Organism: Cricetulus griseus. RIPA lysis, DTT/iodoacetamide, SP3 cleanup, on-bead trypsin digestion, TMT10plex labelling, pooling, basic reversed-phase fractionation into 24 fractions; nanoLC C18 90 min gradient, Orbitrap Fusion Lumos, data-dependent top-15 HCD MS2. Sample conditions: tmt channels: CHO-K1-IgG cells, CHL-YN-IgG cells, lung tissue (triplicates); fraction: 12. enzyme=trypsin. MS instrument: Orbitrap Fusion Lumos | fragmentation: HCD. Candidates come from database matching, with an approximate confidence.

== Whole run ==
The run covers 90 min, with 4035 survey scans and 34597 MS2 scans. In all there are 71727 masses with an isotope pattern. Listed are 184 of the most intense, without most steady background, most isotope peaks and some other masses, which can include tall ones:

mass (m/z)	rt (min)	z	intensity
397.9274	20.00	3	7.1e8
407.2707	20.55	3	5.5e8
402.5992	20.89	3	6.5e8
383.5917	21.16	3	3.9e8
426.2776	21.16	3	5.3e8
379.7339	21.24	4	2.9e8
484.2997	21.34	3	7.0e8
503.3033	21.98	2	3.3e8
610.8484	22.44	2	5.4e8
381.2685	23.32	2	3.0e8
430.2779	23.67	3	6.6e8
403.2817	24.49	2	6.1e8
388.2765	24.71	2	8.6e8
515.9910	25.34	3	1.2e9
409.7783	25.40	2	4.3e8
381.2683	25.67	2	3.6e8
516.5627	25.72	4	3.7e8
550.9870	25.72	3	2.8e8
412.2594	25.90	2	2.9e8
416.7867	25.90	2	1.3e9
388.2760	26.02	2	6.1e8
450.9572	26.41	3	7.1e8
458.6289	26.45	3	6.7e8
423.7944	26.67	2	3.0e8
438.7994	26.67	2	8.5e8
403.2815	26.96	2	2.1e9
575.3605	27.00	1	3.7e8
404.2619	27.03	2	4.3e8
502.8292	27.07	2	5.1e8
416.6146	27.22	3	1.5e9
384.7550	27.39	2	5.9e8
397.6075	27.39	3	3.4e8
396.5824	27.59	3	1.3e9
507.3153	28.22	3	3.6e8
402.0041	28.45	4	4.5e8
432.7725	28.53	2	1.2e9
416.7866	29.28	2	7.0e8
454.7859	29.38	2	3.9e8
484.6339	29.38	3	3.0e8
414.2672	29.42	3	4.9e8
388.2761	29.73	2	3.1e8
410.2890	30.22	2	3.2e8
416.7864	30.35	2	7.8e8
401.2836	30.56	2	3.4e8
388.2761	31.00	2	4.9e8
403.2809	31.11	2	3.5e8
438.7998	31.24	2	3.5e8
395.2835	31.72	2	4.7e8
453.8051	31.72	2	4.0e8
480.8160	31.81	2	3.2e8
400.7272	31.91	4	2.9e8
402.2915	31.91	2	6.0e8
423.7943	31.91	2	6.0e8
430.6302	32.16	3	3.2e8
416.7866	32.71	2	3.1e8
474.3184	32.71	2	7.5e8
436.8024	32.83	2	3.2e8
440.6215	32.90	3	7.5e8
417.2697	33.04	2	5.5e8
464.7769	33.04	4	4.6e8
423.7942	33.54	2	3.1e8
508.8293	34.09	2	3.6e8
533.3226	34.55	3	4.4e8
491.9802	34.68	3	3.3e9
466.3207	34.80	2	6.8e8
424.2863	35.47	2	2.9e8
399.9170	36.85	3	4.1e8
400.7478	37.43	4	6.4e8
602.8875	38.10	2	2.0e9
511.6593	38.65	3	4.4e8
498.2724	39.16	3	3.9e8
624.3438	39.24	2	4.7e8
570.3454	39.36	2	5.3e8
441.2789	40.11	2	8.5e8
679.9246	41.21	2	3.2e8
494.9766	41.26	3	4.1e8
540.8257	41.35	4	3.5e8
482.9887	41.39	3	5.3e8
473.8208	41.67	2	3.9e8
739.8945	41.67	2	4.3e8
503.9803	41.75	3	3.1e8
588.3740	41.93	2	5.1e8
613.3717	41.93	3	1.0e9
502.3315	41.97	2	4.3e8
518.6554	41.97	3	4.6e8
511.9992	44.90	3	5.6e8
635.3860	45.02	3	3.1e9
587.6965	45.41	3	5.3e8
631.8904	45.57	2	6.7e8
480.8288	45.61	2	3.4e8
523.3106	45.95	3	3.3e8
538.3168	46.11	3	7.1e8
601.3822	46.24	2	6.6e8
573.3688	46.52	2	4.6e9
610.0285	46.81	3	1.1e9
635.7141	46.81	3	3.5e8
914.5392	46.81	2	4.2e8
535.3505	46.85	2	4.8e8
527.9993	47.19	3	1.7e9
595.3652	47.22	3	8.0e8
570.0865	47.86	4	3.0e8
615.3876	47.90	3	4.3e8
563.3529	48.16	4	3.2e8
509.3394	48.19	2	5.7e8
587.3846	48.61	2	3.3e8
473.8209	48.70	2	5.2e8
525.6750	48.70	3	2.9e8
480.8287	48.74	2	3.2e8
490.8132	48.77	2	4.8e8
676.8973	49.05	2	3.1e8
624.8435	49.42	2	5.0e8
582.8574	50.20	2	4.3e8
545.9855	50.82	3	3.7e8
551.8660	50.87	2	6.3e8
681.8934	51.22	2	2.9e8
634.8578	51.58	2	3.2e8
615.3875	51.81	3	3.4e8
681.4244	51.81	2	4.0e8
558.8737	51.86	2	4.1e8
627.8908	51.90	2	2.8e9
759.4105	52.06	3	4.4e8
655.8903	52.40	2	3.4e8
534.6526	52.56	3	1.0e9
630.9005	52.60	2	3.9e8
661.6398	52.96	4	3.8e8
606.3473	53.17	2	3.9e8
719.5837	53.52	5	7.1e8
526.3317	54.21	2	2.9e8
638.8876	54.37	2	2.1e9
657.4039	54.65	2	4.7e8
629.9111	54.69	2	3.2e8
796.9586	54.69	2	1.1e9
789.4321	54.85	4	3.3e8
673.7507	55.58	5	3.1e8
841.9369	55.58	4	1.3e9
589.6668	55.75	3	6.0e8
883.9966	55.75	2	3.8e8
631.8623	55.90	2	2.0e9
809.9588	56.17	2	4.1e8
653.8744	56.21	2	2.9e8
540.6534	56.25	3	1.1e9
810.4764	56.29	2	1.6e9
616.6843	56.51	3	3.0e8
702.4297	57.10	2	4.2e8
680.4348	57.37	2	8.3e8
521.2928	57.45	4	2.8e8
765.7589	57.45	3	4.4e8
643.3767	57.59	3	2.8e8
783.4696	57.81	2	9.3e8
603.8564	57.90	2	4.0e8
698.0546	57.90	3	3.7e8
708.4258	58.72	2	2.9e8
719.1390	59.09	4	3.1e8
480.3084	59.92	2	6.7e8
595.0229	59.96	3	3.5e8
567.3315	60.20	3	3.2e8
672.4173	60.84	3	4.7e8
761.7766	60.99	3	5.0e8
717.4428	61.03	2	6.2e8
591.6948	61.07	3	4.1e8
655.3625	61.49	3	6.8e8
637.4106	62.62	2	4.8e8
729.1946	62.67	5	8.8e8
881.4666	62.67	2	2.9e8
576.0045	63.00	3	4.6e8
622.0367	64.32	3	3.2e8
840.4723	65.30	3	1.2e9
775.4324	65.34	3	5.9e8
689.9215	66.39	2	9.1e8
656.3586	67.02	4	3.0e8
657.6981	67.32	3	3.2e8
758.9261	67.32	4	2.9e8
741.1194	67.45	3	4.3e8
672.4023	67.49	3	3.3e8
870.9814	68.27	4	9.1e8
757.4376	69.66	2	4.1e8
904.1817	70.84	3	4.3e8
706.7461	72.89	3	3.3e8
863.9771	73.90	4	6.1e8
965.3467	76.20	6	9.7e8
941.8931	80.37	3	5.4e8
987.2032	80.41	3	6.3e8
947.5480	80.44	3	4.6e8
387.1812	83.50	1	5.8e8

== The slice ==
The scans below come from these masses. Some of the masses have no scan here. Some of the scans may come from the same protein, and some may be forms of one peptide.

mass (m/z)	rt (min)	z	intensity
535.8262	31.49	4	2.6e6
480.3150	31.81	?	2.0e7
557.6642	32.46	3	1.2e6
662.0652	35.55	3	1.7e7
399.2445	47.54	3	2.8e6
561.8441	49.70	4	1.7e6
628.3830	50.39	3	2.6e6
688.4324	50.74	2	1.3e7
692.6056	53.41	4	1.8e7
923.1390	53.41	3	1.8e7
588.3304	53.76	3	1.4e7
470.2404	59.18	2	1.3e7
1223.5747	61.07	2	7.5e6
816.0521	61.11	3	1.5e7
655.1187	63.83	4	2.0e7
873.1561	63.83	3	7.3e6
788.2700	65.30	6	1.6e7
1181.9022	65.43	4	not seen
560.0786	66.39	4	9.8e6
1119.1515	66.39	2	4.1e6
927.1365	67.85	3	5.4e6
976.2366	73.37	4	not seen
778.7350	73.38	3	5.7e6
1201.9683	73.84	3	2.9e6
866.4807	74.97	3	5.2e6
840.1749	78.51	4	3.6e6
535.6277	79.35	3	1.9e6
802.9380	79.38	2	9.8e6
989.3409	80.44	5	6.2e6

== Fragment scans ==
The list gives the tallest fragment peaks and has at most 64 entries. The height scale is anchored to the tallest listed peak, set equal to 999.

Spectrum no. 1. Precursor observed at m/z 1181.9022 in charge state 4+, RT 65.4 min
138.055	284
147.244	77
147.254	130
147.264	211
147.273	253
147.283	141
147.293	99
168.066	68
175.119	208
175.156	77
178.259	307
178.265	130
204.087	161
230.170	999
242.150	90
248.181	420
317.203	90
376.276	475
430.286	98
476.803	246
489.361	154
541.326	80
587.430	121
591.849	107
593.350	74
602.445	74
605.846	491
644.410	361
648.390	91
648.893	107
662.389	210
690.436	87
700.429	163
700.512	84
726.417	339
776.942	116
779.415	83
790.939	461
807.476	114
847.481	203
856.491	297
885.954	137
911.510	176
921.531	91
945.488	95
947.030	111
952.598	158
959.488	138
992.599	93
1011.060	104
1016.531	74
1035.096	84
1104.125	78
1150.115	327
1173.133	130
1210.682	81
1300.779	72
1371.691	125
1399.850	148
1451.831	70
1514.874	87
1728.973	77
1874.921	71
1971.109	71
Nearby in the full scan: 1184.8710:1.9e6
Best candidate: [+229.1629]-K[+229.1629]LHDEEIQELQAQIQEQHVQIDVDVSK[+229.1629]PDLTAALR (near certain)
Source protein: Vimentin (VIM, P48670)
Identified fragments: tag ion (230.17); b6^2+ (605.85); b9^2+ (790.94); y6 (644.41); b8^2+ (726.42); y8 (856.49); b4^2+ (476.80); b7^2+ (662.39); y1 (175.12); b10^2+ (847.48); b11^2+ (911.51); y11^2+ (700.43); b4 (952.60); y11 (1399.85); b1 (587.43); y13^2+ (807.48); b12^2+ (947.03); b13^2+ (1011.06); y15^2+ (921.53); IQ internal (242.15); y12 (1514.87); b2 (700.51); y17^2+ (1035.10); b6 (1210.68); b5^2+ (541.33); y14 (1728.97); y10 (1300.78); b8 (1451.83)

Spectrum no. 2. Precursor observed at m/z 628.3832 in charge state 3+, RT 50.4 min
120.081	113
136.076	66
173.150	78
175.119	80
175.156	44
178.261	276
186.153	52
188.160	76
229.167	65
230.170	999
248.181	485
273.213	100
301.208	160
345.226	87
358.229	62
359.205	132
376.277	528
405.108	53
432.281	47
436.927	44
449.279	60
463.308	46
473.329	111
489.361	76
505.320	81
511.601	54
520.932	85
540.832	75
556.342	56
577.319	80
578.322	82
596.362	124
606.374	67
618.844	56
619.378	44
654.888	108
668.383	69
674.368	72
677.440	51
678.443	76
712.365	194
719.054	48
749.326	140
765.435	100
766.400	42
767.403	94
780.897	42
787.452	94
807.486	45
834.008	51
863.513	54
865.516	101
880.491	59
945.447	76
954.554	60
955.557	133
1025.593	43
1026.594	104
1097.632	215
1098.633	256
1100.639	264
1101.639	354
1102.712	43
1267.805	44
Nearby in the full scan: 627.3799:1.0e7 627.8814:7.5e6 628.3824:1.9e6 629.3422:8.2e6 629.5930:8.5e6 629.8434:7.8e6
Best candidate: no confident match

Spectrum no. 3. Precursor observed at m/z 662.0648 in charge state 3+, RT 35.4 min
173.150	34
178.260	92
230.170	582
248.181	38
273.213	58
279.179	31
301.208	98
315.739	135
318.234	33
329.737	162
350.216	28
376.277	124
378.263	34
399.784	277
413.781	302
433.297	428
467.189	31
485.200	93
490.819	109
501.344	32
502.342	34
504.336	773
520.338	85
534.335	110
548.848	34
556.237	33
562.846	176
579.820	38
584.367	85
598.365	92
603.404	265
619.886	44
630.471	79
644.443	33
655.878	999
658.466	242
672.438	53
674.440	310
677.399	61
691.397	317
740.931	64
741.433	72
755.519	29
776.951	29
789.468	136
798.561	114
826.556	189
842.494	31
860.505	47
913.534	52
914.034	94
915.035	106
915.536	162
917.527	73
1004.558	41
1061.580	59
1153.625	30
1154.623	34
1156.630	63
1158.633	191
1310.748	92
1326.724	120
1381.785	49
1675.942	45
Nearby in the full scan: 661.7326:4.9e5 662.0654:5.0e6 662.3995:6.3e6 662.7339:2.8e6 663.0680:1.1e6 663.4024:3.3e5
Best candidate: [+229.1629]-AK[+229.1629]PAPGSGADAVAGK[+229.1629] (near certain)
Source protein: U3 small nucleolar RNA-interacting protein 2 (Rrp9, G3H897)
Identified fragments: b10^2+ (655.88); y3 (504.34); tag ion (230.17); y2 (433.30); b11^2+ (691.40); y5 (674.44); b4^2+ (413.78); y4 (603.40); b2 (658.47); y11 (1158.63); b4 (826.56); b8^2+ (562.85); b2^2+ (329.74); y6 (789.47); y1 (376.28); y13 (1326.72); a4 (798.56); b7^2+ (534.34); b6^2+ (490.82); b1 (301.21); PGSGAD internal (485.20); b10 (1310.75); b9^2+ (598.37); a2 (630.47); y8 (917.53); b12^2+ 13C (741.43); b12^2+ (740.93); y10 (1061.58); a1 (273.21); b11 (1381.79); y7 (860.51); y9 (1004.56); y11^2+ (579.82); b3^2+ (378.26); y14^2+ (842.49); b3 (755.52)

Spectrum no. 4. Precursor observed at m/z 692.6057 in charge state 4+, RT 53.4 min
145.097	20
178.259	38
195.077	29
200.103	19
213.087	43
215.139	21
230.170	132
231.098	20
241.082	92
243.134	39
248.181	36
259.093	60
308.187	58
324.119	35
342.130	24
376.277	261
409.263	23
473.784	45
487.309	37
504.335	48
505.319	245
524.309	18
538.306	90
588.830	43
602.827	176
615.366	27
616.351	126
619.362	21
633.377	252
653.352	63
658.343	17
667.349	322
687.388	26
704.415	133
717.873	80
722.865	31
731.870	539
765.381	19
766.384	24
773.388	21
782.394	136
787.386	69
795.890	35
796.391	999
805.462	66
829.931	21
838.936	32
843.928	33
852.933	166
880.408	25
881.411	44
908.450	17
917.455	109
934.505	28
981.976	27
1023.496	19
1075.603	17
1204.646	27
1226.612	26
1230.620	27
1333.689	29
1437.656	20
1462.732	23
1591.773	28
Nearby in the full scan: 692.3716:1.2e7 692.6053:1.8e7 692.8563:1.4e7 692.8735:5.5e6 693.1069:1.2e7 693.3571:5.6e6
Best candidate: [+229.1629]-K[+229.1629]TEEEEEEELEETAQEK[+229.1629] (near certain)
Source protein: U3 small nucleolar RNA-interacting protein 2 (Rrp9, G3H897)
Identified fragments: b9^2+ (796.39); b8^2+ (731.87); b7^2+ (667.35); y1 (376.28); y3 (633.38); y2 (505.32); b6^2+ (602.83); b10^2+ (852.93); y4 (704.42); tag ion (230.17); y3-NH3 (616.35); b11^2+ (917.46); EE-H2O internal (241.08); b5^2+ (538.31); b9-H2O^2+ (787.39); y5 (805.46); EE internal (259.09); y3-H2O^2+ (308.19); b4^2+ (473.78); TE-H2O internal (213.09); EL internal (243.13); y2-H2O (487.31); b10-H2O^2+ (843.93); b8-H2O^2+ (722.87); b7 (1333.69); b9 (1591.77); y6 (934.51); b12^2+ (981.98); b6 (1204.65); y3-H2O (615.37); y4-NH3 (687.39); b3^2+ (409.26); b8 (1462.73); EL-CO internal (215.14); TE internal (231.10); AQ internal (200.10); b13-H2O^2+ (1023.50); b7-H2O^2+ (658.34); b5 (1075.60); b11-H2O^2+ (908.45)

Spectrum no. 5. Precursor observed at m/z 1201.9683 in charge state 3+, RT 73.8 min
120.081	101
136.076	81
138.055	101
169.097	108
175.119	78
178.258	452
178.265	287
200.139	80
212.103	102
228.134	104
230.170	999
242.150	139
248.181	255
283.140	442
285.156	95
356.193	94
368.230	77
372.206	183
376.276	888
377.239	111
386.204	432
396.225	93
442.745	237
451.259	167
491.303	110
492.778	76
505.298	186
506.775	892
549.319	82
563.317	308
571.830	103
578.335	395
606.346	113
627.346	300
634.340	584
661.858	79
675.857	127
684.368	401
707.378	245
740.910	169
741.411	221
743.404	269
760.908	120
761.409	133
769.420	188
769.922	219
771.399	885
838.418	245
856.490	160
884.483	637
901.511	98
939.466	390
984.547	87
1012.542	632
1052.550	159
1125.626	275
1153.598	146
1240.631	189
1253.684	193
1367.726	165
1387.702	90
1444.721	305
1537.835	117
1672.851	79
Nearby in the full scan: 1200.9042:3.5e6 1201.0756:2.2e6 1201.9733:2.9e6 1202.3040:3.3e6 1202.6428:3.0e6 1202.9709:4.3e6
Best candidate: [+229.1629]-FQEHLQLQNLGINPANIGFSTLTMESDK[+229.1629] (near certain)
Source protein: Clathrin heavy chain (I79_010729, G3HJ89)
Identified fragments: tag ion (230.17); b6^2+ (506.78); y1 (376.28); b4 (771.40); b5 (884.48); b6 (1012.54); b3 (634.34); NPA internal (283.14); b4^2+ (386.20); b9^2+ (684.37); y3 (578.34); y6 (939.47); b7^2+ (563.32); y11 (1444.72); b8^2+ (627.35); b7 (1125.63); a4 (743.40); y4 (707.38); y5 (838.42); b5^2+ (442.75); b10^2+ 13C (741.41); b11^2+ 13C (769.92); b8 (1253.68); y9 (1240.63); b11^2+ (769.42); b2 (505.30); b10^2+ (740.91); b9 (1367.73); a5 (856.49); y7 (1052.55); y8 (1153.60); LQ internal (242.15); b11-NH3^2+ 13C (761.41); b9-NH3^2+ (675.86); b11-NH3^2+ (760.91); b11 (1537.84); a3 (606.35); b1 (377.24); y2 (491.30); PA internal (169.10); NL internal (228.13); NP internal (212.10); Imm-F (120.08); NLG internal (285.16); LQN internal (356.19); INPA internal (396.23); y10 (1387.70); a6 (984.55); NL-CO internal (200.14)

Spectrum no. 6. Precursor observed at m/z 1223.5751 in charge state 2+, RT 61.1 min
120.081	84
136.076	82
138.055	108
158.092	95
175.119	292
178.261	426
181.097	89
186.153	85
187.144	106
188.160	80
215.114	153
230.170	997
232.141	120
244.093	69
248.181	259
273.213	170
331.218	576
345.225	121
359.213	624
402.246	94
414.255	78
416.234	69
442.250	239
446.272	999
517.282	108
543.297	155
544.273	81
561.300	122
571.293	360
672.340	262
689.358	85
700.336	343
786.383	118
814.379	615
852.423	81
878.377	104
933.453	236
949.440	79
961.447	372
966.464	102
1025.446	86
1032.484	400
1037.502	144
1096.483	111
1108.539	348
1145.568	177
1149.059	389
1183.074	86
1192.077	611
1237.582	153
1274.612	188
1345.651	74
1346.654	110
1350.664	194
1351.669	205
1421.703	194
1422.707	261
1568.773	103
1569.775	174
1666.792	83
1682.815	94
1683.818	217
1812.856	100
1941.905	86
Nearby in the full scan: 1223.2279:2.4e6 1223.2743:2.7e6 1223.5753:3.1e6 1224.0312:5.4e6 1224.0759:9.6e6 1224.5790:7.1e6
Best candidate: [+229.1629]-EM[+15.9949]EENFALEAANYQDTIGR (near certain)
Source protein: Vimentin (VIM, P48670)
Identified fragments: y4 (446.27); tag ion (230.17); b1 (359.21); b5-CH4SO (814.38); a1 (331.22); b7-CH4SO (1032.48); b6-CH4SO (961.45); b3-CH4SO (571.29); y10 (1108.54); b4-CH4SO (700.34); y1 (175.12); y13 13C (1422.71); b2-CH4SO (442.25); y12 13C (1351.67); y12 (1350.66); y13 (1421.70); b9-CH4SO (1274.61); b8-CH4SO (1145.57); y14 13C (1569.78); y11 (1237.58); y2-NH3 (215.11); y9 (1037.50); y5 (561.30); y3 (345.23); y2 (232.14); b7 (1096.48); b10-CH4SO 13C (1346.65); b5 (878.38); y14 (1568.77); y8 (966.46); y1-NH3 (158.09); y15 (1682.82); b6 (1025.45); y6 (689.36); Imm-F (120.08); Imm-Y (136.08); y7 (852.42); y5-NH3 (544.27); y8-NH3 (949.44); b10-CH4SO (1345.65); EN internal (244.09)

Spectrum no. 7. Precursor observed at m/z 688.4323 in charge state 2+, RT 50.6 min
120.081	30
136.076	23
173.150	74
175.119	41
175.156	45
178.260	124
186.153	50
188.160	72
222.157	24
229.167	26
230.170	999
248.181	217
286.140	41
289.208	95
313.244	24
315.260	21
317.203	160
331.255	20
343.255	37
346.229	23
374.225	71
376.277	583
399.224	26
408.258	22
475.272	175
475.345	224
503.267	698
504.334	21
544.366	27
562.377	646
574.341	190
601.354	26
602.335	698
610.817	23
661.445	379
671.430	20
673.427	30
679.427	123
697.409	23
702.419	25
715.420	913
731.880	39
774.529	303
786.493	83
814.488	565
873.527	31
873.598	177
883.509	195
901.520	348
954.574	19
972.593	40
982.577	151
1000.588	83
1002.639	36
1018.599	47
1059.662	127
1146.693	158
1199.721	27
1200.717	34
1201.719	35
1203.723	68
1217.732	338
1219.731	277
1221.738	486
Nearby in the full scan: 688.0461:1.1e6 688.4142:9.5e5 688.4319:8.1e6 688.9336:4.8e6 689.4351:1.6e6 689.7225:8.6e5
Best candidate: [+229.1629]-SGEVLVSVK[+229.1629] (near certain)
Source protein: Eukaryotic translation initiation factor 3 subunit I (Eif3i, A0A8C2MPX7)
Identified fragments: tag ion (230.17); b5 (715.42); b3 (503.27); b4 (602.34); y3 (562.38); y1 (376.28); b6 (814.49); y4 (661.45); b7 (901.52); y5 (774.53); y2 (475.35); b7-H2O (883.51); a4 (574.34); y6 (873.60); a3 (475.27); b1 (317.20); b8-H2O (982.58); y8 (1059.66); parent-H2O^2+ (679.43); a1 (289.21); a6 (786.49); b8 (1000.59); b2 (374.23); GEV internal (286.14); a8 (972.59); y7 (1002.64); a7 (873.53); y3-H2O (544.37); GEVL internal (399.22); a2 (346.23); b5-H2O (697.41)

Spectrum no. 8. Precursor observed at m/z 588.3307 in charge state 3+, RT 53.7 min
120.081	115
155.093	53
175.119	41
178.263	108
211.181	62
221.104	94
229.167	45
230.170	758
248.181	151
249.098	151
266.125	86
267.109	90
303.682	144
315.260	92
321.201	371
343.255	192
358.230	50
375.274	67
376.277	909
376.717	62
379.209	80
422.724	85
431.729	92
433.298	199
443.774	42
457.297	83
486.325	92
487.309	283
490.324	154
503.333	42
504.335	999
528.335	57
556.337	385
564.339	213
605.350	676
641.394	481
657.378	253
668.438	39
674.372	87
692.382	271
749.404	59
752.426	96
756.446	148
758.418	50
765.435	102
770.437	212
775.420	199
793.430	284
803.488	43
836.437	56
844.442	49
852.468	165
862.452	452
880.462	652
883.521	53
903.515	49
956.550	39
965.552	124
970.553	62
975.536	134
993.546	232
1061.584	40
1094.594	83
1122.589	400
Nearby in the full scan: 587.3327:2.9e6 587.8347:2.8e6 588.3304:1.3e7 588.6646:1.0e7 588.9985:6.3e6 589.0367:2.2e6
Best candidate: [+229.1629]-LFDSTSLEHQK[+229.1629] (near certain)
Source protein: Eukaryotic translation initiation factor 3 subunit I (Eif3i, A0A8C2MPX7)
Identified fragments: y2 (504.34); y1 (376.28); tag ion (230.17); b3 (605.35); b6 (880.46); y3 (641.39); b6-H2O (862.45); b8 (1122.59); y3^2+ (321.20); b5 (793.43); y2-NH3 (487.31); b4 (692.38); b7 (993.55); y4 (770.44); b5-H2O (775.42); b1 (343.26); a6 (852.47); b2 (490.32); EH-H2O internal (249.10); b7-H2O (975.54); a7 (965.55); Imm-F (120.08); a5 (765.44); y4-H2O (752.43); y2-H2O (486.33); a1 (315.26); EH internal (267.11); b4-H2O (674.37); HQ internal (266.13); a8 (1094.59); y6 (970.55); y4-H2O^2+ (376.72); y5 (883.52)

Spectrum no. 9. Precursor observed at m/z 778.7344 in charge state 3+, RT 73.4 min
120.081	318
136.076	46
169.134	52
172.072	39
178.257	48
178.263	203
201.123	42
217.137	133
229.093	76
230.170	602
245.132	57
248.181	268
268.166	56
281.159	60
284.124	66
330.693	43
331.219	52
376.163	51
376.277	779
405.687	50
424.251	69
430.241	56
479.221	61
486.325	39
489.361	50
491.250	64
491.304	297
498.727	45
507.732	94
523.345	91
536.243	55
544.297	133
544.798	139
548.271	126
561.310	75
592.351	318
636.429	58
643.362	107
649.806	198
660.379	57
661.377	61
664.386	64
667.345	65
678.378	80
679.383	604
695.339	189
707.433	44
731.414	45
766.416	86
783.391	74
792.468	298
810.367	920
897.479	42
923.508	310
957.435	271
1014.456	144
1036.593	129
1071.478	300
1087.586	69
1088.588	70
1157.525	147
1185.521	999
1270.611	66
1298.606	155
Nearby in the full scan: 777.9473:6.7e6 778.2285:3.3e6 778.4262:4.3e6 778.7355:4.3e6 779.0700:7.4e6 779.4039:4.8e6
Best candidate: [+229.1629]-TC[+57.0215]GFDFGGNIIMLSTDK[+229.1629] (near certain)
Source protein: Eukaryotic translation initiation factor 3 subunit I (Eif3i, A0A8C2MPX7)
Identified fragments: b9 (1185.52); b5 (810.37); y1 (376.28); y4 (679.38); tag ion (230.17); Imm-F (120.08); y3 (592.35); y6 (923.51); b8 (1071.48); y5 (792.47); y2 (491.30); b6 (957.44); b4 (695.34); b10 (1298.61); a9 (1157.53); b7 (1014.46); IM-CO internal (217.14); y7 (1036.59); b3 (548.27); GGN internal (229.09); a10 (1270.61); a4 (667.35); b2 (491.25); y4-H2O (661.38); IM internal (245.13); b1 (331.22); FGGN internal (376.16); LS internal (201.12); GN internal (172.07)

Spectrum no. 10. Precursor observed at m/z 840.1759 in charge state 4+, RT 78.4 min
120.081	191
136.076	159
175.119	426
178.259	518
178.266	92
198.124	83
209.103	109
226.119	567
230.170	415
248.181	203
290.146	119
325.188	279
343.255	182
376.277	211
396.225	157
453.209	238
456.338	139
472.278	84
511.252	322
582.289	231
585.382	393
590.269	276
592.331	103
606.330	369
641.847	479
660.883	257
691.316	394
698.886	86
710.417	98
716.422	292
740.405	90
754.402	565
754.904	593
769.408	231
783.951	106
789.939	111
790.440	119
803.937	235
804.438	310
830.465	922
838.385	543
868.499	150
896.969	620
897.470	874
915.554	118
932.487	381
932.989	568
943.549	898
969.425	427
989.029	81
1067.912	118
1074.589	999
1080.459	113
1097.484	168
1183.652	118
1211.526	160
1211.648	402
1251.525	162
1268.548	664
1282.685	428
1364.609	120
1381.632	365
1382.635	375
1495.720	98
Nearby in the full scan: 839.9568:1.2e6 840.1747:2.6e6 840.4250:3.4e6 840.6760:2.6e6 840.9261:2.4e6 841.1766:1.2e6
Best candidate: [+229.1629]-LLEMNLMHAPQVADAILGNQMFTHYDR (near certain)
Source protein: Clathrin heavy chain (I79_010729, G3HJ89)
Identified fragments: b7 (1074.59); b5 (830.47); b6 (943.55); b14^2+ 13C (897.47); y10 (1268.55); b14^2+ (896.97); b11^2+ 13C (754.90); b15^2+ 13C (932.99); PQ internal (226.12); b11^2+ (754.40); y6 (838.39); b9^2+ (641.85); b9 (1282.69); y7 (969.43); y1 (175.12); tag ion (230.17); b8 (1211.65); y5 (691.32); b3 (585.38); b15^2+ (932.49); y11 13C (1382.64); b8^2+ (606.33); y11 (1381.63); PQVAD internal (511.25); b12^2+ 13C (804.44); b4 (716.42); PQV internal (325.19); y4 (590.27); y3 (453.21); b12^2+ (803.94); PQVADA internal (582.29); Imm-F (120.08); b1 (343.26); y8 (1097.48); y10-NH3 (1251.53); y9 (1211.53); Imm-Y (136.08); APQV internal (396.23); b2 (456.34); y11-NH3 (1364.61); y2 (290.15); a8 (1183.65); a6 (915.55); y8-NH3 (1080.46); HA internal (209.10); PQ-CO internal (198.12); b16^2+ (989.03)

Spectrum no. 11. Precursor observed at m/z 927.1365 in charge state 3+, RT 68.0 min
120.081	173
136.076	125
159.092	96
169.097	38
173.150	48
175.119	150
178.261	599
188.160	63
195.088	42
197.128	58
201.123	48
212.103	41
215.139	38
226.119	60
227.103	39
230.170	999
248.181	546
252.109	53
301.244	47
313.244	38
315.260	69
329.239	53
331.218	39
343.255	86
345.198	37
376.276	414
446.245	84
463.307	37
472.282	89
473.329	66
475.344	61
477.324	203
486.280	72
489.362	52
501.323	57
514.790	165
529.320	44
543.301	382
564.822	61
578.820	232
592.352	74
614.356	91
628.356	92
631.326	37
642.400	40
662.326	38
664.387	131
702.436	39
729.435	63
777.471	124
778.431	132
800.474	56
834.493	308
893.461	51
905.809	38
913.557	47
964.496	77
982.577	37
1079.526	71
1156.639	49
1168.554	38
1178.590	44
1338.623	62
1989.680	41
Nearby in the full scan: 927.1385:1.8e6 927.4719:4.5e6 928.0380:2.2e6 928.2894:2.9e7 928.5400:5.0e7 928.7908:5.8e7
Best candidate: [+229.1629]-LGTYIGHGGAVWC[+57.0215]VDADWDTK[+229.1629] (near certain)
Source protein: Eukaryotic translation initiation factor 3 subunit I (Eif3i, A0A8C2MPX7)
Identified fragments: tag ion (230.17); y1 (376.28); b9^2+ (543.30); b6 (834.49); b10^2+ (578.82); y2 (477.32); b8^2+ (514.79); y4 (778.43); b4 (664.39); Imm-Y (136.08); b5 (777.47); Imm-W (159.09); b11^2+ (628.36); b1 (343.26); y6 (964.50); y3 (592.35); b7^2+ (486.28); y7 (1079.53); a1 (315.26); a3 (473.33); y9 (1338.62); b3 (501.32); GHG internal (252.11); y5 (893.46); b10 (1156.64); y8 (1178.59); GH internal (195.09)
Likely co-fragmented peptide: [+229.1629]-DALLSALSIQNYHLEC[+57.0215]NETK[+229.1629], 3+, precursor 926.49. Ions: b3 (529.32); b4 (642.40); b5 (729.44); b6 (800.47); b7 (913.56)

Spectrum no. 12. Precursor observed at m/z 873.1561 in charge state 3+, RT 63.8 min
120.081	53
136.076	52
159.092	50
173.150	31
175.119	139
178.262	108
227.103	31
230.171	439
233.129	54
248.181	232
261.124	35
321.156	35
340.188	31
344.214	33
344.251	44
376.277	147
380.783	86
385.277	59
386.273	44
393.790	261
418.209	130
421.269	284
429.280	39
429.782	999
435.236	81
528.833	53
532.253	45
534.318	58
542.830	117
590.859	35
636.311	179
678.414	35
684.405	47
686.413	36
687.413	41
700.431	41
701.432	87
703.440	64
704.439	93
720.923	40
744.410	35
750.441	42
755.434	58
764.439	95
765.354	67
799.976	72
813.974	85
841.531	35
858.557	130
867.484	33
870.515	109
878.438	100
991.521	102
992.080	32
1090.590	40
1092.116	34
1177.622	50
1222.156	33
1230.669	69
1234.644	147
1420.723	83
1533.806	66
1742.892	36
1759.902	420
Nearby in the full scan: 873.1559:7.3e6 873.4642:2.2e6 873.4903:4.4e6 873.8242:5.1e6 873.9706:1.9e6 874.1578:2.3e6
Best candidate: [+229.1629]-RK[+229.1629]DPELWGSVLLESNPYR (near certain)
Source protein: Clathrin heavy chain (I79_010729, G3HJ89)
Identified fragments: b3^2+ (429.78); tag ion (230.17); y15 (1759.90); b3-NH3^2+ (421.27); y5 (636.31); y11 (1234.64); y1 (175.12); b3 (858.56); y3-NH3 (418.21); b5^2+ (542.83); b11^2+ (870.52); y8 (991.52); y7 (878.44); b9^2+ (764.44); b10^2+ (813.97); y12 (1420.72); y3 (435.24); y6 (765.35); y13 (1533.81); b9-H2O^2+ (755.43); b5-NH3^2+ (534.32); PY-CO internal (233.13); Imm-Y (136.08); y10 (1177.62); Imm-W (159.09); y4-NH3 (532.25); b1 (386.27); b8^2+ (720.92); y9 (1090.59); y15-NH3 (1742.89); b3-NH3 (841.53); y2-NH3 (321.16); b6-NH3^2+ (590.86); PY internal (261.12); b15^2+ (1092.12); parent-NH3^3+ (867.48); PE internal (227.10); PEL internal (340.19)

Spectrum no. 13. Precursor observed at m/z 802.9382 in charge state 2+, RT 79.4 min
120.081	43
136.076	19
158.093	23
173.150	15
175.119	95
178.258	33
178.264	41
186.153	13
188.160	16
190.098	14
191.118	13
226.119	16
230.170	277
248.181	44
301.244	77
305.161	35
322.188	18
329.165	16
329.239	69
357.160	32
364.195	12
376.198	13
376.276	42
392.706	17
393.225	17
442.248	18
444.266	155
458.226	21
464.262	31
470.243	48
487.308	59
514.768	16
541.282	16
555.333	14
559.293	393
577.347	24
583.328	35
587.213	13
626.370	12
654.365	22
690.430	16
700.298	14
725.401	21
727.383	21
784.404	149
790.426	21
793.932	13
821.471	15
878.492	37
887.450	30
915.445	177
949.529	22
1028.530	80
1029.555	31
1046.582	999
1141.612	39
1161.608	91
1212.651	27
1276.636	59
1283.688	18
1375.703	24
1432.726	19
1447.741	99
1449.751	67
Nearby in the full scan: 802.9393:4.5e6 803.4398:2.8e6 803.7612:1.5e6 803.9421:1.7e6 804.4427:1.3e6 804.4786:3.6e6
Best candidate: [+229.1629]-VDDPAGMLLAAFR (near certain)
Source protein: Tapasin (I79_019241, G3I6W3)
Identified fragments: y10 (1046.58); b3 (559.29); tag ion (230.17); b7 (915.45); b2 (444.27); b6 (784.40); y1 (175.12); y11 (1161.61); b8 (1028.53); a1 (301.24); b1 (329.24); y12 (1276.64); PAGML internal (470.24); Imm-F (120.08); b9 (1141.61); y8 (878.49); PAGMLL internal (583.33); y2-NH3 (305.16); PAGM internal (357.16); y4 (464.26); y10-NH3 (1029.56); a7 (887.45); b10 (1212.65); y5 (577.35); y1-NH3 (158.09); y9 (949.53); b5 (727.38); b11 (1283.69); y2 (322.19); y3 (393.23); b3-H2O (541.28); y6 (690.43); PAG internal (226.12); y7 (821.47); y3-NH3 (376.20); parent-H2O^2+ (793.93)

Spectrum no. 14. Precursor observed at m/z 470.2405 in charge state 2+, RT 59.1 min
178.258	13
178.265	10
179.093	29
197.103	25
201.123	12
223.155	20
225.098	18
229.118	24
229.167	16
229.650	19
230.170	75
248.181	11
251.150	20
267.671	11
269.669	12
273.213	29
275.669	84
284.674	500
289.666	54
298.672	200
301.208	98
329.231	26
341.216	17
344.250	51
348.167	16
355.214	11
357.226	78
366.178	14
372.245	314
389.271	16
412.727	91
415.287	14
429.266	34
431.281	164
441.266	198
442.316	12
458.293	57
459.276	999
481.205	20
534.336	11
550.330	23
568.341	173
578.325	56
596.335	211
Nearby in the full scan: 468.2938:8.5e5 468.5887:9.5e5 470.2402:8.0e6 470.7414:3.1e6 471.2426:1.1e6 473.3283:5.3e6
Best candidate: no peptide assigned

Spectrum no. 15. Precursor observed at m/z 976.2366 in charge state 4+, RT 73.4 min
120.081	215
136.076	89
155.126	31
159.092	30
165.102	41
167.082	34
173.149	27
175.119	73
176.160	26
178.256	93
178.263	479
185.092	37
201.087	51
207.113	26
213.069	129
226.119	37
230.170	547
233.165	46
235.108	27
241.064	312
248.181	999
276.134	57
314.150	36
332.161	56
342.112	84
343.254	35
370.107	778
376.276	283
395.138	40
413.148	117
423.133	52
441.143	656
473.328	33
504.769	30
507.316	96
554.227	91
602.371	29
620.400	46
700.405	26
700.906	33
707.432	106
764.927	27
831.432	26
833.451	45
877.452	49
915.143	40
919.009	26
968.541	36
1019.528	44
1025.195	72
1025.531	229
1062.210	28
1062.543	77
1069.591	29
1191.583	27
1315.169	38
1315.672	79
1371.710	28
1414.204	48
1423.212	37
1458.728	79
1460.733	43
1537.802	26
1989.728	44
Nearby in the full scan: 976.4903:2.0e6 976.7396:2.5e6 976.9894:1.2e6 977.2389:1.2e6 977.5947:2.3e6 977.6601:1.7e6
Best candidate: no peptide assigned

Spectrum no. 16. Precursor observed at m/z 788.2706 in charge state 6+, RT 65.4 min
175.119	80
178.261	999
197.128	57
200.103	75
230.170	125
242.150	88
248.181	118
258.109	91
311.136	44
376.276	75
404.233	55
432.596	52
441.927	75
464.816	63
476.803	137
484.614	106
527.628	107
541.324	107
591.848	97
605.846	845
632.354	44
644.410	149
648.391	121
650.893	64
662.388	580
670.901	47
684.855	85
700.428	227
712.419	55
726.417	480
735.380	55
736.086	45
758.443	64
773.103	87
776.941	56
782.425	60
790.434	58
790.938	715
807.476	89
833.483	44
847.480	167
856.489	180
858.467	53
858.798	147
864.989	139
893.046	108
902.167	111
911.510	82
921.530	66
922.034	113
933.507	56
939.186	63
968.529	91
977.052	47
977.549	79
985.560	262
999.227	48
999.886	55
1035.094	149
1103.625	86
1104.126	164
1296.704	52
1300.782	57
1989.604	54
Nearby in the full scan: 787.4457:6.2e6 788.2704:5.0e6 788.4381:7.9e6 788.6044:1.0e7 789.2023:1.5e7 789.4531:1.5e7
Same neutral mass as scan 1, in a different charge state and at about the same time. Shared peaks include that scan's y1, y6, y8, y10, y11^2+, y13^2+, y15^2+ and y17^2+.
Best candidate: [+229.1629]-K[+229.1629]LHDEEIQELQAQIQEQHVQIDVDVSK[+229.1629]PDLTAALR (near certain)
Source protein: Vimentin (VIM, P48670)
Identified fragments: b6^2+ (605.85); b9^2+ (790.94); b7^2+ (662.39); b8^2+ (726.42); y16^2+ (985.56); y11^2+ (700.43); y8 (856.49); b10^2+ (847.48); y18^2+ 13C (1104.13); y6 (644.41); y17^2+ (1035.09); y14^2+ (864.99); b4^2+ (476.80); tag ion (230.17); y15^2+ 13C (922.03); y22^3+ (902.17); b5^2+ (541.32); b9^3+ (527.63); b8^3+ (484.61); QE internal (258.11); y24^3+ (968.53); y13^2+ (807.48); IQ internal (242.15); y18^2+ (1103.63); b11^2+ (911.51); y1 (175.12); y16-NH3^2+ 13C (977.55); b7^3+ (441.93); QA internal (200.10); y15^2+ (921.53); y10^2+ (650.89); b9-NH3^2+ (782.43); y10 (1300.78); b6^3+ (404.23); y16-NH3^2+ (977.05); y18^3+ (736.09)

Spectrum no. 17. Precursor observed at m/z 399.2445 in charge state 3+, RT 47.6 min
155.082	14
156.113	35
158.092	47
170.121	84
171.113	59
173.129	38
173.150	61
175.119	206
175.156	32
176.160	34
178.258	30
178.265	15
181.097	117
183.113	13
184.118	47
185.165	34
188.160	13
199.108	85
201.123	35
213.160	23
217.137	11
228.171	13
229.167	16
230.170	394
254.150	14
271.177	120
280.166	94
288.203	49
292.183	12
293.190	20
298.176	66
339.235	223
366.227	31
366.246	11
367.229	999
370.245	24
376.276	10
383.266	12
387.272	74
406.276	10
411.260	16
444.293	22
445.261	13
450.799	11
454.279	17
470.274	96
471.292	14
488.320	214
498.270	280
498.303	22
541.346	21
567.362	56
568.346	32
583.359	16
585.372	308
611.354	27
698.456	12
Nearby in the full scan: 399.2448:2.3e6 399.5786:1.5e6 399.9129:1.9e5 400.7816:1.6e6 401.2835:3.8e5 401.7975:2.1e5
Best candidate: [+229.1629]-HMLPTVLR (near certain)
Source protein: Serine/threonine-protein phosphatase 2A 65 kDa regulatory subunit A alpha isoform isoform X2 (Ppp2r1a, A0A3L7IA09)
Identified fragments: b1 (367.23); tag ion (230.17); y5 (585.37); b2 (498.27); a1 (339.24); y4 (488.32); y1 (175.12); y2-NH3 (271.18); PT-H2O internal (181.10); a2 (470.27); PTV-H2O internal (280.17); PT internal (199.11); y3 (387.27); PTV internal (298.18); PT-CO internal (171.11); y5-H2O (567.36); y2 (288.20); b1^2+ (184.12); y1-NH3 (158.09); TV-CO internal (173.13); TV internal (201.12); VL-CO internal (185.17); y5-NH3 (568.35); b3 (611.35); y3-NH3 (370.25); VL internal (213.16); y5^2+ (293.19); a3 (583.36); LPTV internal (411.26); y4-NH3 (471.29); TV-H2O internal (183.11); y6 (698.46)

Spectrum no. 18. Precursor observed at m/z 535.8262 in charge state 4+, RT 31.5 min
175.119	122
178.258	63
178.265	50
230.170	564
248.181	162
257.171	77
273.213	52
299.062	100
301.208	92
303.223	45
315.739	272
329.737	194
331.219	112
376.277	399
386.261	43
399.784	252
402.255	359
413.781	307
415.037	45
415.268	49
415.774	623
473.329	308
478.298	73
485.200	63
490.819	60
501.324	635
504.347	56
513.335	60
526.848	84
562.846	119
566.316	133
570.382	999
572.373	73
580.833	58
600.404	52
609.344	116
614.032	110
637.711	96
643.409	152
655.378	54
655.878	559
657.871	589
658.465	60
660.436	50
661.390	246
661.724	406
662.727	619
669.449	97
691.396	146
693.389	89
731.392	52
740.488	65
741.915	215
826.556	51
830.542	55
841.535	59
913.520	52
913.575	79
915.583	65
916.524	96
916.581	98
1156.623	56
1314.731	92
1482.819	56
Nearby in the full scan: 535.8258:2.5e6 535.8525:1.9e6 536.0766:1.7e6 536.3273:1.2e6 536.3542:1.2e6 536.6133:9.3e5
Compared with scan 3, the neutral mass is about 156.10 Da heavier. Shared peaks include scan 3's b2, b2^2+, b4, b4^2+, b6^2+, b8^2+, b10^2+ and b11^2+. Shifted by that mass, divided by the ion's charge: that scan's y3 to 660.44 (y4 here), y5 to 830.54 (y6 here), y11 to 1314.73 (y12 here), y11^2+ to 657.87 (y12^2+ here), y13 to 1482.82 (y14 here).
Best candidate: [+229.1629]-AK[+229.1629]PAPGSGADAVAGK[+229.1629]R (near certain)
Source protein: U3 small nucleolar RNA-interacting protein 2 (Rrp9, G3H897)
Identified fragments: y6^2+ (415.77); y12^2+ (657.87); tag ion (230.17); b10^2+ (655.88); b4^2+ (413.78); y14^2+ (741.92); b2^2+ (329.74); y4-NH3 (643.41); b11^2+ (691.40); y1 (175.12); b8^2+ (562.85); y11^2+ (609.34); y15^3+ (614.03); y12 (1314.73); b1 (301.21); y13^2+ (693.39); y3-NH3 (572.37); PGSGAD internal (485.20); b6^2+ (490.82); b2 (658.47); y10^2+ (580.83); y14 (1482.82); y6 (830.54); a1 (273.21); b4 (826.56); y4 (660.44)

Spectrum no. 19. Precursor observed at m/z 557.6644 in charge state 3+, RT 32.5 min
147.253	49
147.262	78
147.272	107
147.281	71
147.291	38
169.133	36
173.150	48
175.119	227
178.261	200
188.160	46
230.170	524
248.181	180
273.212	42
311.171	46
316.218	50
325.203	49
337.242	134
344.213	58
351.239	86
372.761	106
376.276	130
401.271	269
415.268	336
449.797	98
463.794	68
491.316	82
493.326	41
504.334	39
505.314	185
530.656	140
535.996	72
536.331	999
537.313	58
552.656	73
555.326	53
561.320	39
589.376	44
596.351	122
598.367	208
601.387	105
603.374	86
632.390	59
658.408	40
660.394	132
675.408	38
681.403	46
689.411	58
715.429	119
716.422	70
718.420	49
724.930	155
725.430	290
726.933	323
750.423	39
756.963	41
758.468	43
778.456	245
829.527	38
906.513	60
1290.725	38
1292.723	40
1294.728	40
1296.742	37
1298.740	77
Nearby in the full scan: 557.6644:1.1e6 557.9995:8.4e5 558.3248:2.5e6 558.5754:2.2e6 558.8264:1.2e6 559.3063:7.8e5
Best candidate: [+229.1629]-NK[+229.1629]QPM[+15.9949]PVNIR (near certain)
Source protein: Chromatin target of PRMT1 protein isoform X1 (Chtop, A0A9J7F6E2)
Identified fragments: parent-CH4SO^3+ (536.33); tag ion (230.17); b3^2+ (415.27); y7-CH4SO (778.46); y1 (175.12); y5 (598.37); b2^2+ (351.24); b4^2+ (463.79); y8-CH4SO (906.51); b1 (344.21); b5^2+ (537.31); a1 (316.22); y6-CH4SO (681.40); b3 (829.53)

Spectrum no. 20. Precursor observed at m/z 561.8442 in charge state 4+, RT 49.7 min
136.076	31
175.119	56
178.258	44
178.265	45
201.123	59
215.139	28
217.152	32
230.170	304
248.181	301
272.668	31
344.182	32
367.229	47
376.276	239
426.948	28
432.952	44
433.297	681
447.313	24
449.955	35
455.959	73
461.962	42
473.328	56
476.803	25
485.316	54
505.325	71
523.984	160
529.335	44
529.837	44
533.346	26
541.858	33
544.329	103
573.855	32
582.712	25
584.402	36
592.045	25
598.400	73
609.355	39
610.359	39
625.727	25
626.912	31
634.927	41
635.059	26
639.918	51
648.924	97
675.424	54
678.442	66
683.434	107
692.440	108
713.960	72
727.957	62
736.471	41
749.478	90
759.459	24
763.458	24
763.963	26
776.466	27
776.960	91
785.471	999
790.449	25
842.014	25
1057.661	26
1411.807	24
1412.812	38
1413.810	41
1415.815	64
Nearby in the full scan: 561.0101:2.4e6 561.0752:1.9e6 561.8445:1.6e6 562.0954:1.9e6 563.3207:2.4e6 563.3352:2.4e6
Best candidate: [+229.1629]-K[+229.1629]RPELLTSADLEGK[+229.1629] (near certain)
Source protein: Protein arginine N-methyltransferase (Prmt7, A0A9J7FJ74)
Identified fragments: b10^2+ (785.47); y2 (433.30); tag ion (230.17); y1 (376.28); b10^3+ (523.98); b8^2+ (692.44); b8-H2O^2+ (683.43); y3-H2O (544.33); b7^2+ (648.92); b10-NH3^2+ (776.96); b6^2+ (598.40); b9^2+ (727.96); b4^2+ (485.32); y4 (675.42); b7-H2O^2+ (639.92); b7^3+ (432.95); b8^3+ (461.96); b5^2+ (541.86); y2^2+ (217.15); y3-H2O^2+ (272.67); LT internal (215.14); b10-H2O^2+ (776.47); b5-NH3^2+ (533.35); y5 (790.45); b11^2+ (842.01); b4-NH3^2+ (476.80)

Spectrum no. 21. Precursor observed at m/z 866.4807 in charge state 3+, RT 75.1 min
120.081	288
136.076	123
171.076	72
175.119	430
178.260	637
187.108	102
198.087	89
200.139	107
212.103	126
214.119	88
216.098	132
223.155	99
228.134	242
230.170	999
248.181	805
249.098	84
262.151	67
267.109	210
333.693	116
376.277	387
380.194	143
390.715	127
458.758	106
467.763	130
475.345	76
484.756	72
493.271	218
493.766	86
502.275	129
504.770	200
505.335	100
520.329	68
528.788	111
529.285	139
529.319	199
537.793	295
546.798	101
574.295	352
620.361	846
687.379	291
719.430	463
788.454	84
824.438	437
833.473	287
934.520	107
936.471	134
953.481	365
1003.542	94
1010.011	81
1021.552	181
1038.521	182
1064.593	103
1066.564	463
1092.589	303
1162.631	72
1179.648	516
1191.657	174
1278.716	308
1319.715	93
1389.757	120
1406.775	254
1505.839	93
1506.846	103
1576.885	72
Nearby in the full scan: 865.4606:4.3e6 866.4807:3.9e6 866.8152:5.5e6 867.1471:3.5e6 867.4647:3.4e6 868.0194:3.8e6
Best candidate: K[+229.1629]FDVNTSAVQVLIEHIGNLDR (near certain)
Source protein: Clathrin heavy chain (I79_010729, G3HJ89)
Identified fragments: tag ion (230.17); b3 (620.36); y10 (1179.65); b4 (719.43); y9 (1066.56); y7 (824.44); y1 (175.12); y8 (953.48); y5 (574.30); y11 (1278.72); b8 (1092.59); b8-H2O^2+ (537.79); y6 (687.38); Imm-F (120.08); b5 (833.47); y12 (1406.78); VQ internal (228.13); EH internal (267.11); b7 (1021.55); b9 (1191.66); IEH internal (380.19); NT internal (216.10); b6^2+ (467.76); b7-H2O^2+ (502.28); y12-NH3 (1389.76); VQ-CO internal (200.14); b6 (934.52); b6-H2O^2+ (458.76); a8 (1064.59); y13 13C (1506.85); b8^2+ (546.80); b2 (505.34); b7-H2O (1003.54); b10 (1319.72); y13 (1505.84); NT-H2O internal (198.09); VN internal (214.12); EH-H2O internal (249.10); y14 (1576.89); y10-NH3 (1162.63)

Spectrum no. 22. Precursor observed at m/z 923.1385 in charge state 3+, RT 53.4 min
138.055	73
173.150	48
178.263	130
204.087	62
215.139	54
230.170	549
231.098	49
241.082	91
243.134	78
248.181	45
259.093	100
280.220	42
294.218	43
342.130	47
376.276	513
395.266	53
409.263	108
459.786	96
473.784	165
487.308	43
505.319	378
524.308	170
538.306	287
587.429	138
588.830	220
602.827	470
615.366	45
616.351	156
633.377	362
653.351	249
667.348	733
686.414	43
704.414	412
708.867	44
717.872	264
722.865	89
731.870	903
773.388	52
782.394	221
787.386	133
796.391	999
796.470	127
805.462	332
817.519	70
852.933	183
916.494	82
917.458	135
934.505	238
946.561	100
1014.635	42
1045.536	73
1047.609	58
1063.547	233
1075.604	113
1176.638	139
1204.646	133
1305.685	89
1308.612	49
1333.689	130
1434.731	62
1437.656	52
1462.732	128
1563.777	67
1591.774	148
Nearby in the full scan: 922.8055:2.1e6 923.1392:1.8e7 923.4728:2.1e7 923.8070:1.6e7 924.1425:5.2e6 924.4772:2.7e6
Same neutral mass as scan 4, at another charge and at about the same time. Recurring here: that scan's b10^2+, b11^2+, y1, y2, y3, y4, y5 and y6.
Best candidate: [+229.1629]-K[+229.1629]TEEEEEEELEETAQEK[+229.1629] (near certain)
Source protein: U3 small nucleolar RNA-interacting protein 2 (Rrp9, G3H897)
Identified fragments: b9^2+ (796.39); b8^2+ (731.87); b7^2+ (667.35); tag ion (230.17); y1 (376.28); b6^2+ (602.83); y4 (704.41); y2 (505.32); y3 (633.38); y5 (805.46); b5^2+ (538.31); y6 (934.51); y7 (1063.55); b10^2+ (852.93); b4^2+ (473.78); y3-NH3 (616.35); b9 (1591.77); y8 (1176.64); b1 (587.43); b11^2+ (917.46); b9-H2O^2+ (787.39); b6 (1204.65); b7 (1333.69); b8 (1462.73); b5 (1075.60); b3^2+ (409.26); EE internal (259.09); b4 (946.56); EE-H2O internal (241.08); b8-H2O^2+ (722.87); y9 (1305.69); y6-H2O (916.49); EL internal (243.13); y7-H2O (1045.54); b3 (817.52); a9 (1563.78); a8 (1434.73); a5 (1047.61); EL-CO internal (215.14); TE internal (231.10); y3-H2O (615.37); y2-H2O (487.31); b1^2+ (294.22)

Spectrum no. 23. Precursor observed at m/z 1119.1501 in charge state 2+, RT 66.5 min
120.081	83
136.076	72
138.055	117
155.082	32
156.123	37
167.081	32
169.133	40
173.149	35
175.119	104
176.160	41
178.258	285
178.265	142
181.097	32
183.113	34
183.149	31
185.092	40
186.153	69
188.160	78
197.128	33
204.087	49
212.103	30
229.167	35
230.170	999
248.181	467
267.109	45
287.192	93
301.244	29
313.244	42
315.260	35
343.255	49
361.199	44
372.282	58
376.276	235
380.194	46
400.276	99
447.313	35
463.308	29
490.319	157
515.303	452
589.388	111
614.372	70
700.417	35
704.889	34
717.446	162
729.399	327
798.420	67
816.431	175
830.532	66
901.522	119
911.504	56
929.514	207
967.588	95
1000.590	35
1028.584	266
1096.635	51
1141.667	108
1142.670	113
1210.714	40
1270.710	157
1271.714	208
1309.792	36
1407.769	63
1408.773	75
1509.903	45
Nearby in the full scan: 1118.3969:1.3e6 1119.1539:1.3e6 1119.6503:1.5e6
Best candidate: [+229.1629]-GLDVDSLVIEHIQVNK[+229.1629] (near certain)
Source protein: Large ribosomal subunit protein uL22 (LOC100769775, G3HMS8)
Identified fragments: tag ion (230.17); b3 (515.30); b5 (729.40); b8 (1028.58); y1 (376.28); b10 13C (1271.71); b7 (929.51); b6 (816.43); y4 (717.45); y2 (490.32); b10 (1270.71); a7 (901.52); b9 13C (1142.67); y3 (589.39); b9 (1141.67); b2 (400.28); y6 (967.59); b1 (287.19); b11 13C (1408.77); b4 (614.37); b6-H2O (798.42); y5 (830.53); b11 (1407.77); a2 (372.28); b7-H2O (911.50); y7 (1096.64); IEH internal (380.19); EH internal (267.11); y4-NH3 (700.42); a8 (1000.59)

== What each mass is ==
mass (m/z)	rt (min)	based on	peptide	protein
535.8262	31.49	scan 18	[+229.1629]-AK[+229.1629]PAPGSGADAVAGK[+229.1629]R	Rrp9
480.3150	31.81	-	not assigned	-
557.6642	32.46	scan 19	[+229.1629]-NK[+229.1629]QPM[+15.9949]PVNIR	Chtop
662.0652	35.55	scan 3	[+229.1629]-AK[+229.1629]PAPGSGADAVAGK[+229.1629]	Rrp9
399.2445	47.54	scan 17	[+229.1629]-HMLPTVLR	Ppp2r1a
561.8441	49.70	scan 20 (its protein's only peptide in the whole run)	[+229.1629]-K[+229.1629]RPELLTSADLEGK[+229.1629]	Prmt7 (rests on one peptide)
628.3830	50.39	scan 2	not assigned	-
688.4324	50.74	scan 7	[+229.1629]-SGEVLVSVK[+229.1629]	Eif3i
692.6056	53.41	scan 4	[+229.1629]-K[+229.1629]TEEEEEEELEETAQEK[+229.1629]	Rrp9
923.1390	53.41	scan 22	[+229.1629]-K[+229.1629]TEEEEEEELEETAQEK[+229.1629]	Rrp9
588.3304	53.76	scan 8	[+229.1629]-LFDSTSLEHQK[+229.1629]	Eif3i
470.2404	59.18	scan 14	not assigned	-
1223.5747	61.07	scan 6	[+229.1629]-EM[+15.9949]EENFALEAANYQDTIGR	VIM
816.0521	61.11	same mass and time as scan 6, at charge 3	[+229.1629]-EM[+15.9949]EENFALEAANYQDTIGR	VIM
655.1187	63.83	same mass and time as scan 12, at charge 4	[+229.1629]-RK[+229.1629]DPELWGSVLLESNPYR	Clathrin heavy chain (G3HJ89)
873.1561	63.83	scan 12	[+229.1629]-RK[+229.1629]DPELWGSVLLESNPYR	Clathrin heavy chain (G3HJ89)
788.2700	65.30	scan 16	[+229.1629]-K[+229.1629]LHDEEIQELQAQIQEQHVQIDVDVSK[+229.1629]PDLTAALR	VIM
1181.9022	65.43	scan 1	[+229.1629]-K[+229.1629]LHDEEIQELQAQIQEQHVQIDVDVSK[+229.1629]PDLTAALR	VIM
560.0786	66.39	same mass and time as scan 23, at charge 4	[+229.1629]-GLDVDSLVIEHIQVNK[+229.1629]	Large ribosomal subunit protein uL22 (G3HMS8)
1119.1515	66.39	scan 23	[+229.1629]-GLDVDSLVIEHIQVNK[+229.1629]	Large ribosomal subunit protein uL22 (G3HMS8)
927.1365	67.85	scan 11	[+229.1629]-LGTYIGHGGAVWC[+57.0215]VDADWDTK[+229.1629]	Eif3i
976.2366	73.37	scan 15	not assigned	-
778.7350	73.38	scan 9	[+229.1629]-TC[+57.0215]GFDFGGNIIMLSTDK[+229.1629]	Eif3i
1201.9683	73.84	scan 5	[+229.1629]-FQEHLQLQNLGINPANIGFSTLTMESDK[+229.1629]	Clathrin heavy chain (G3HJ89)
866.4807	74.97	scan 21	K[+229.1629]FDVNTSAVQVLIEHIGNLDR	Clathrin heavy chain (G3HJ89)
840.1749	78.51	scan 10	[+229.1629]-LLEMNLMHAPQVADAILGNQMFTHYDR	Clathrin heavy chain (G3HJ89)
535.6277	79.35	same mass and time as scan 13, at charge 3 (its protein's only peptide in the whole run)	[+229.1629]-VDDPAGMLLAAFR	Tapasin (G3I6W3) (rests on one peptide)
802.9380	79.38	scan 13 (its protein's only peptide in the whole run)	[+229.1629]-VDDPAGMLLAAFR	Tapasin (G3I6W3) (rests on one peptide)
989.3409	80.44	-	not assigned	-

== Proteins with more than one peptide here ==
- Scans 1, 6 and 16: 2 peptides of Vimentin (VIM, P48670). These scans cover residues 218-252 and 328-346 of its 448 residues.
- Scans 3, 4, 18 and 22: 3 peptides of U3 small nucleolar RNA-interacting protein 2 (Rrp9, G3H897). These scans cover residues 11-26 and 62-78 of its 475 residues.
- Scans 5, 10, 12 and 21: 4 peptides of Clathrin heavy chain (I79_010729, G3HJ89). These scans cover residues 9-36, 584-610, 950-967 and 1074-1094 of its 1960 residues.
- Scans 7, 8, 9 and 11: 4 peptides of Eukaryotic translation initiation factor 3 subunit I (Eif3i, A0A8C2MPX7). These scans cover residues 54-74, 107-123, 186-194 and 223-233 of its 334 residues.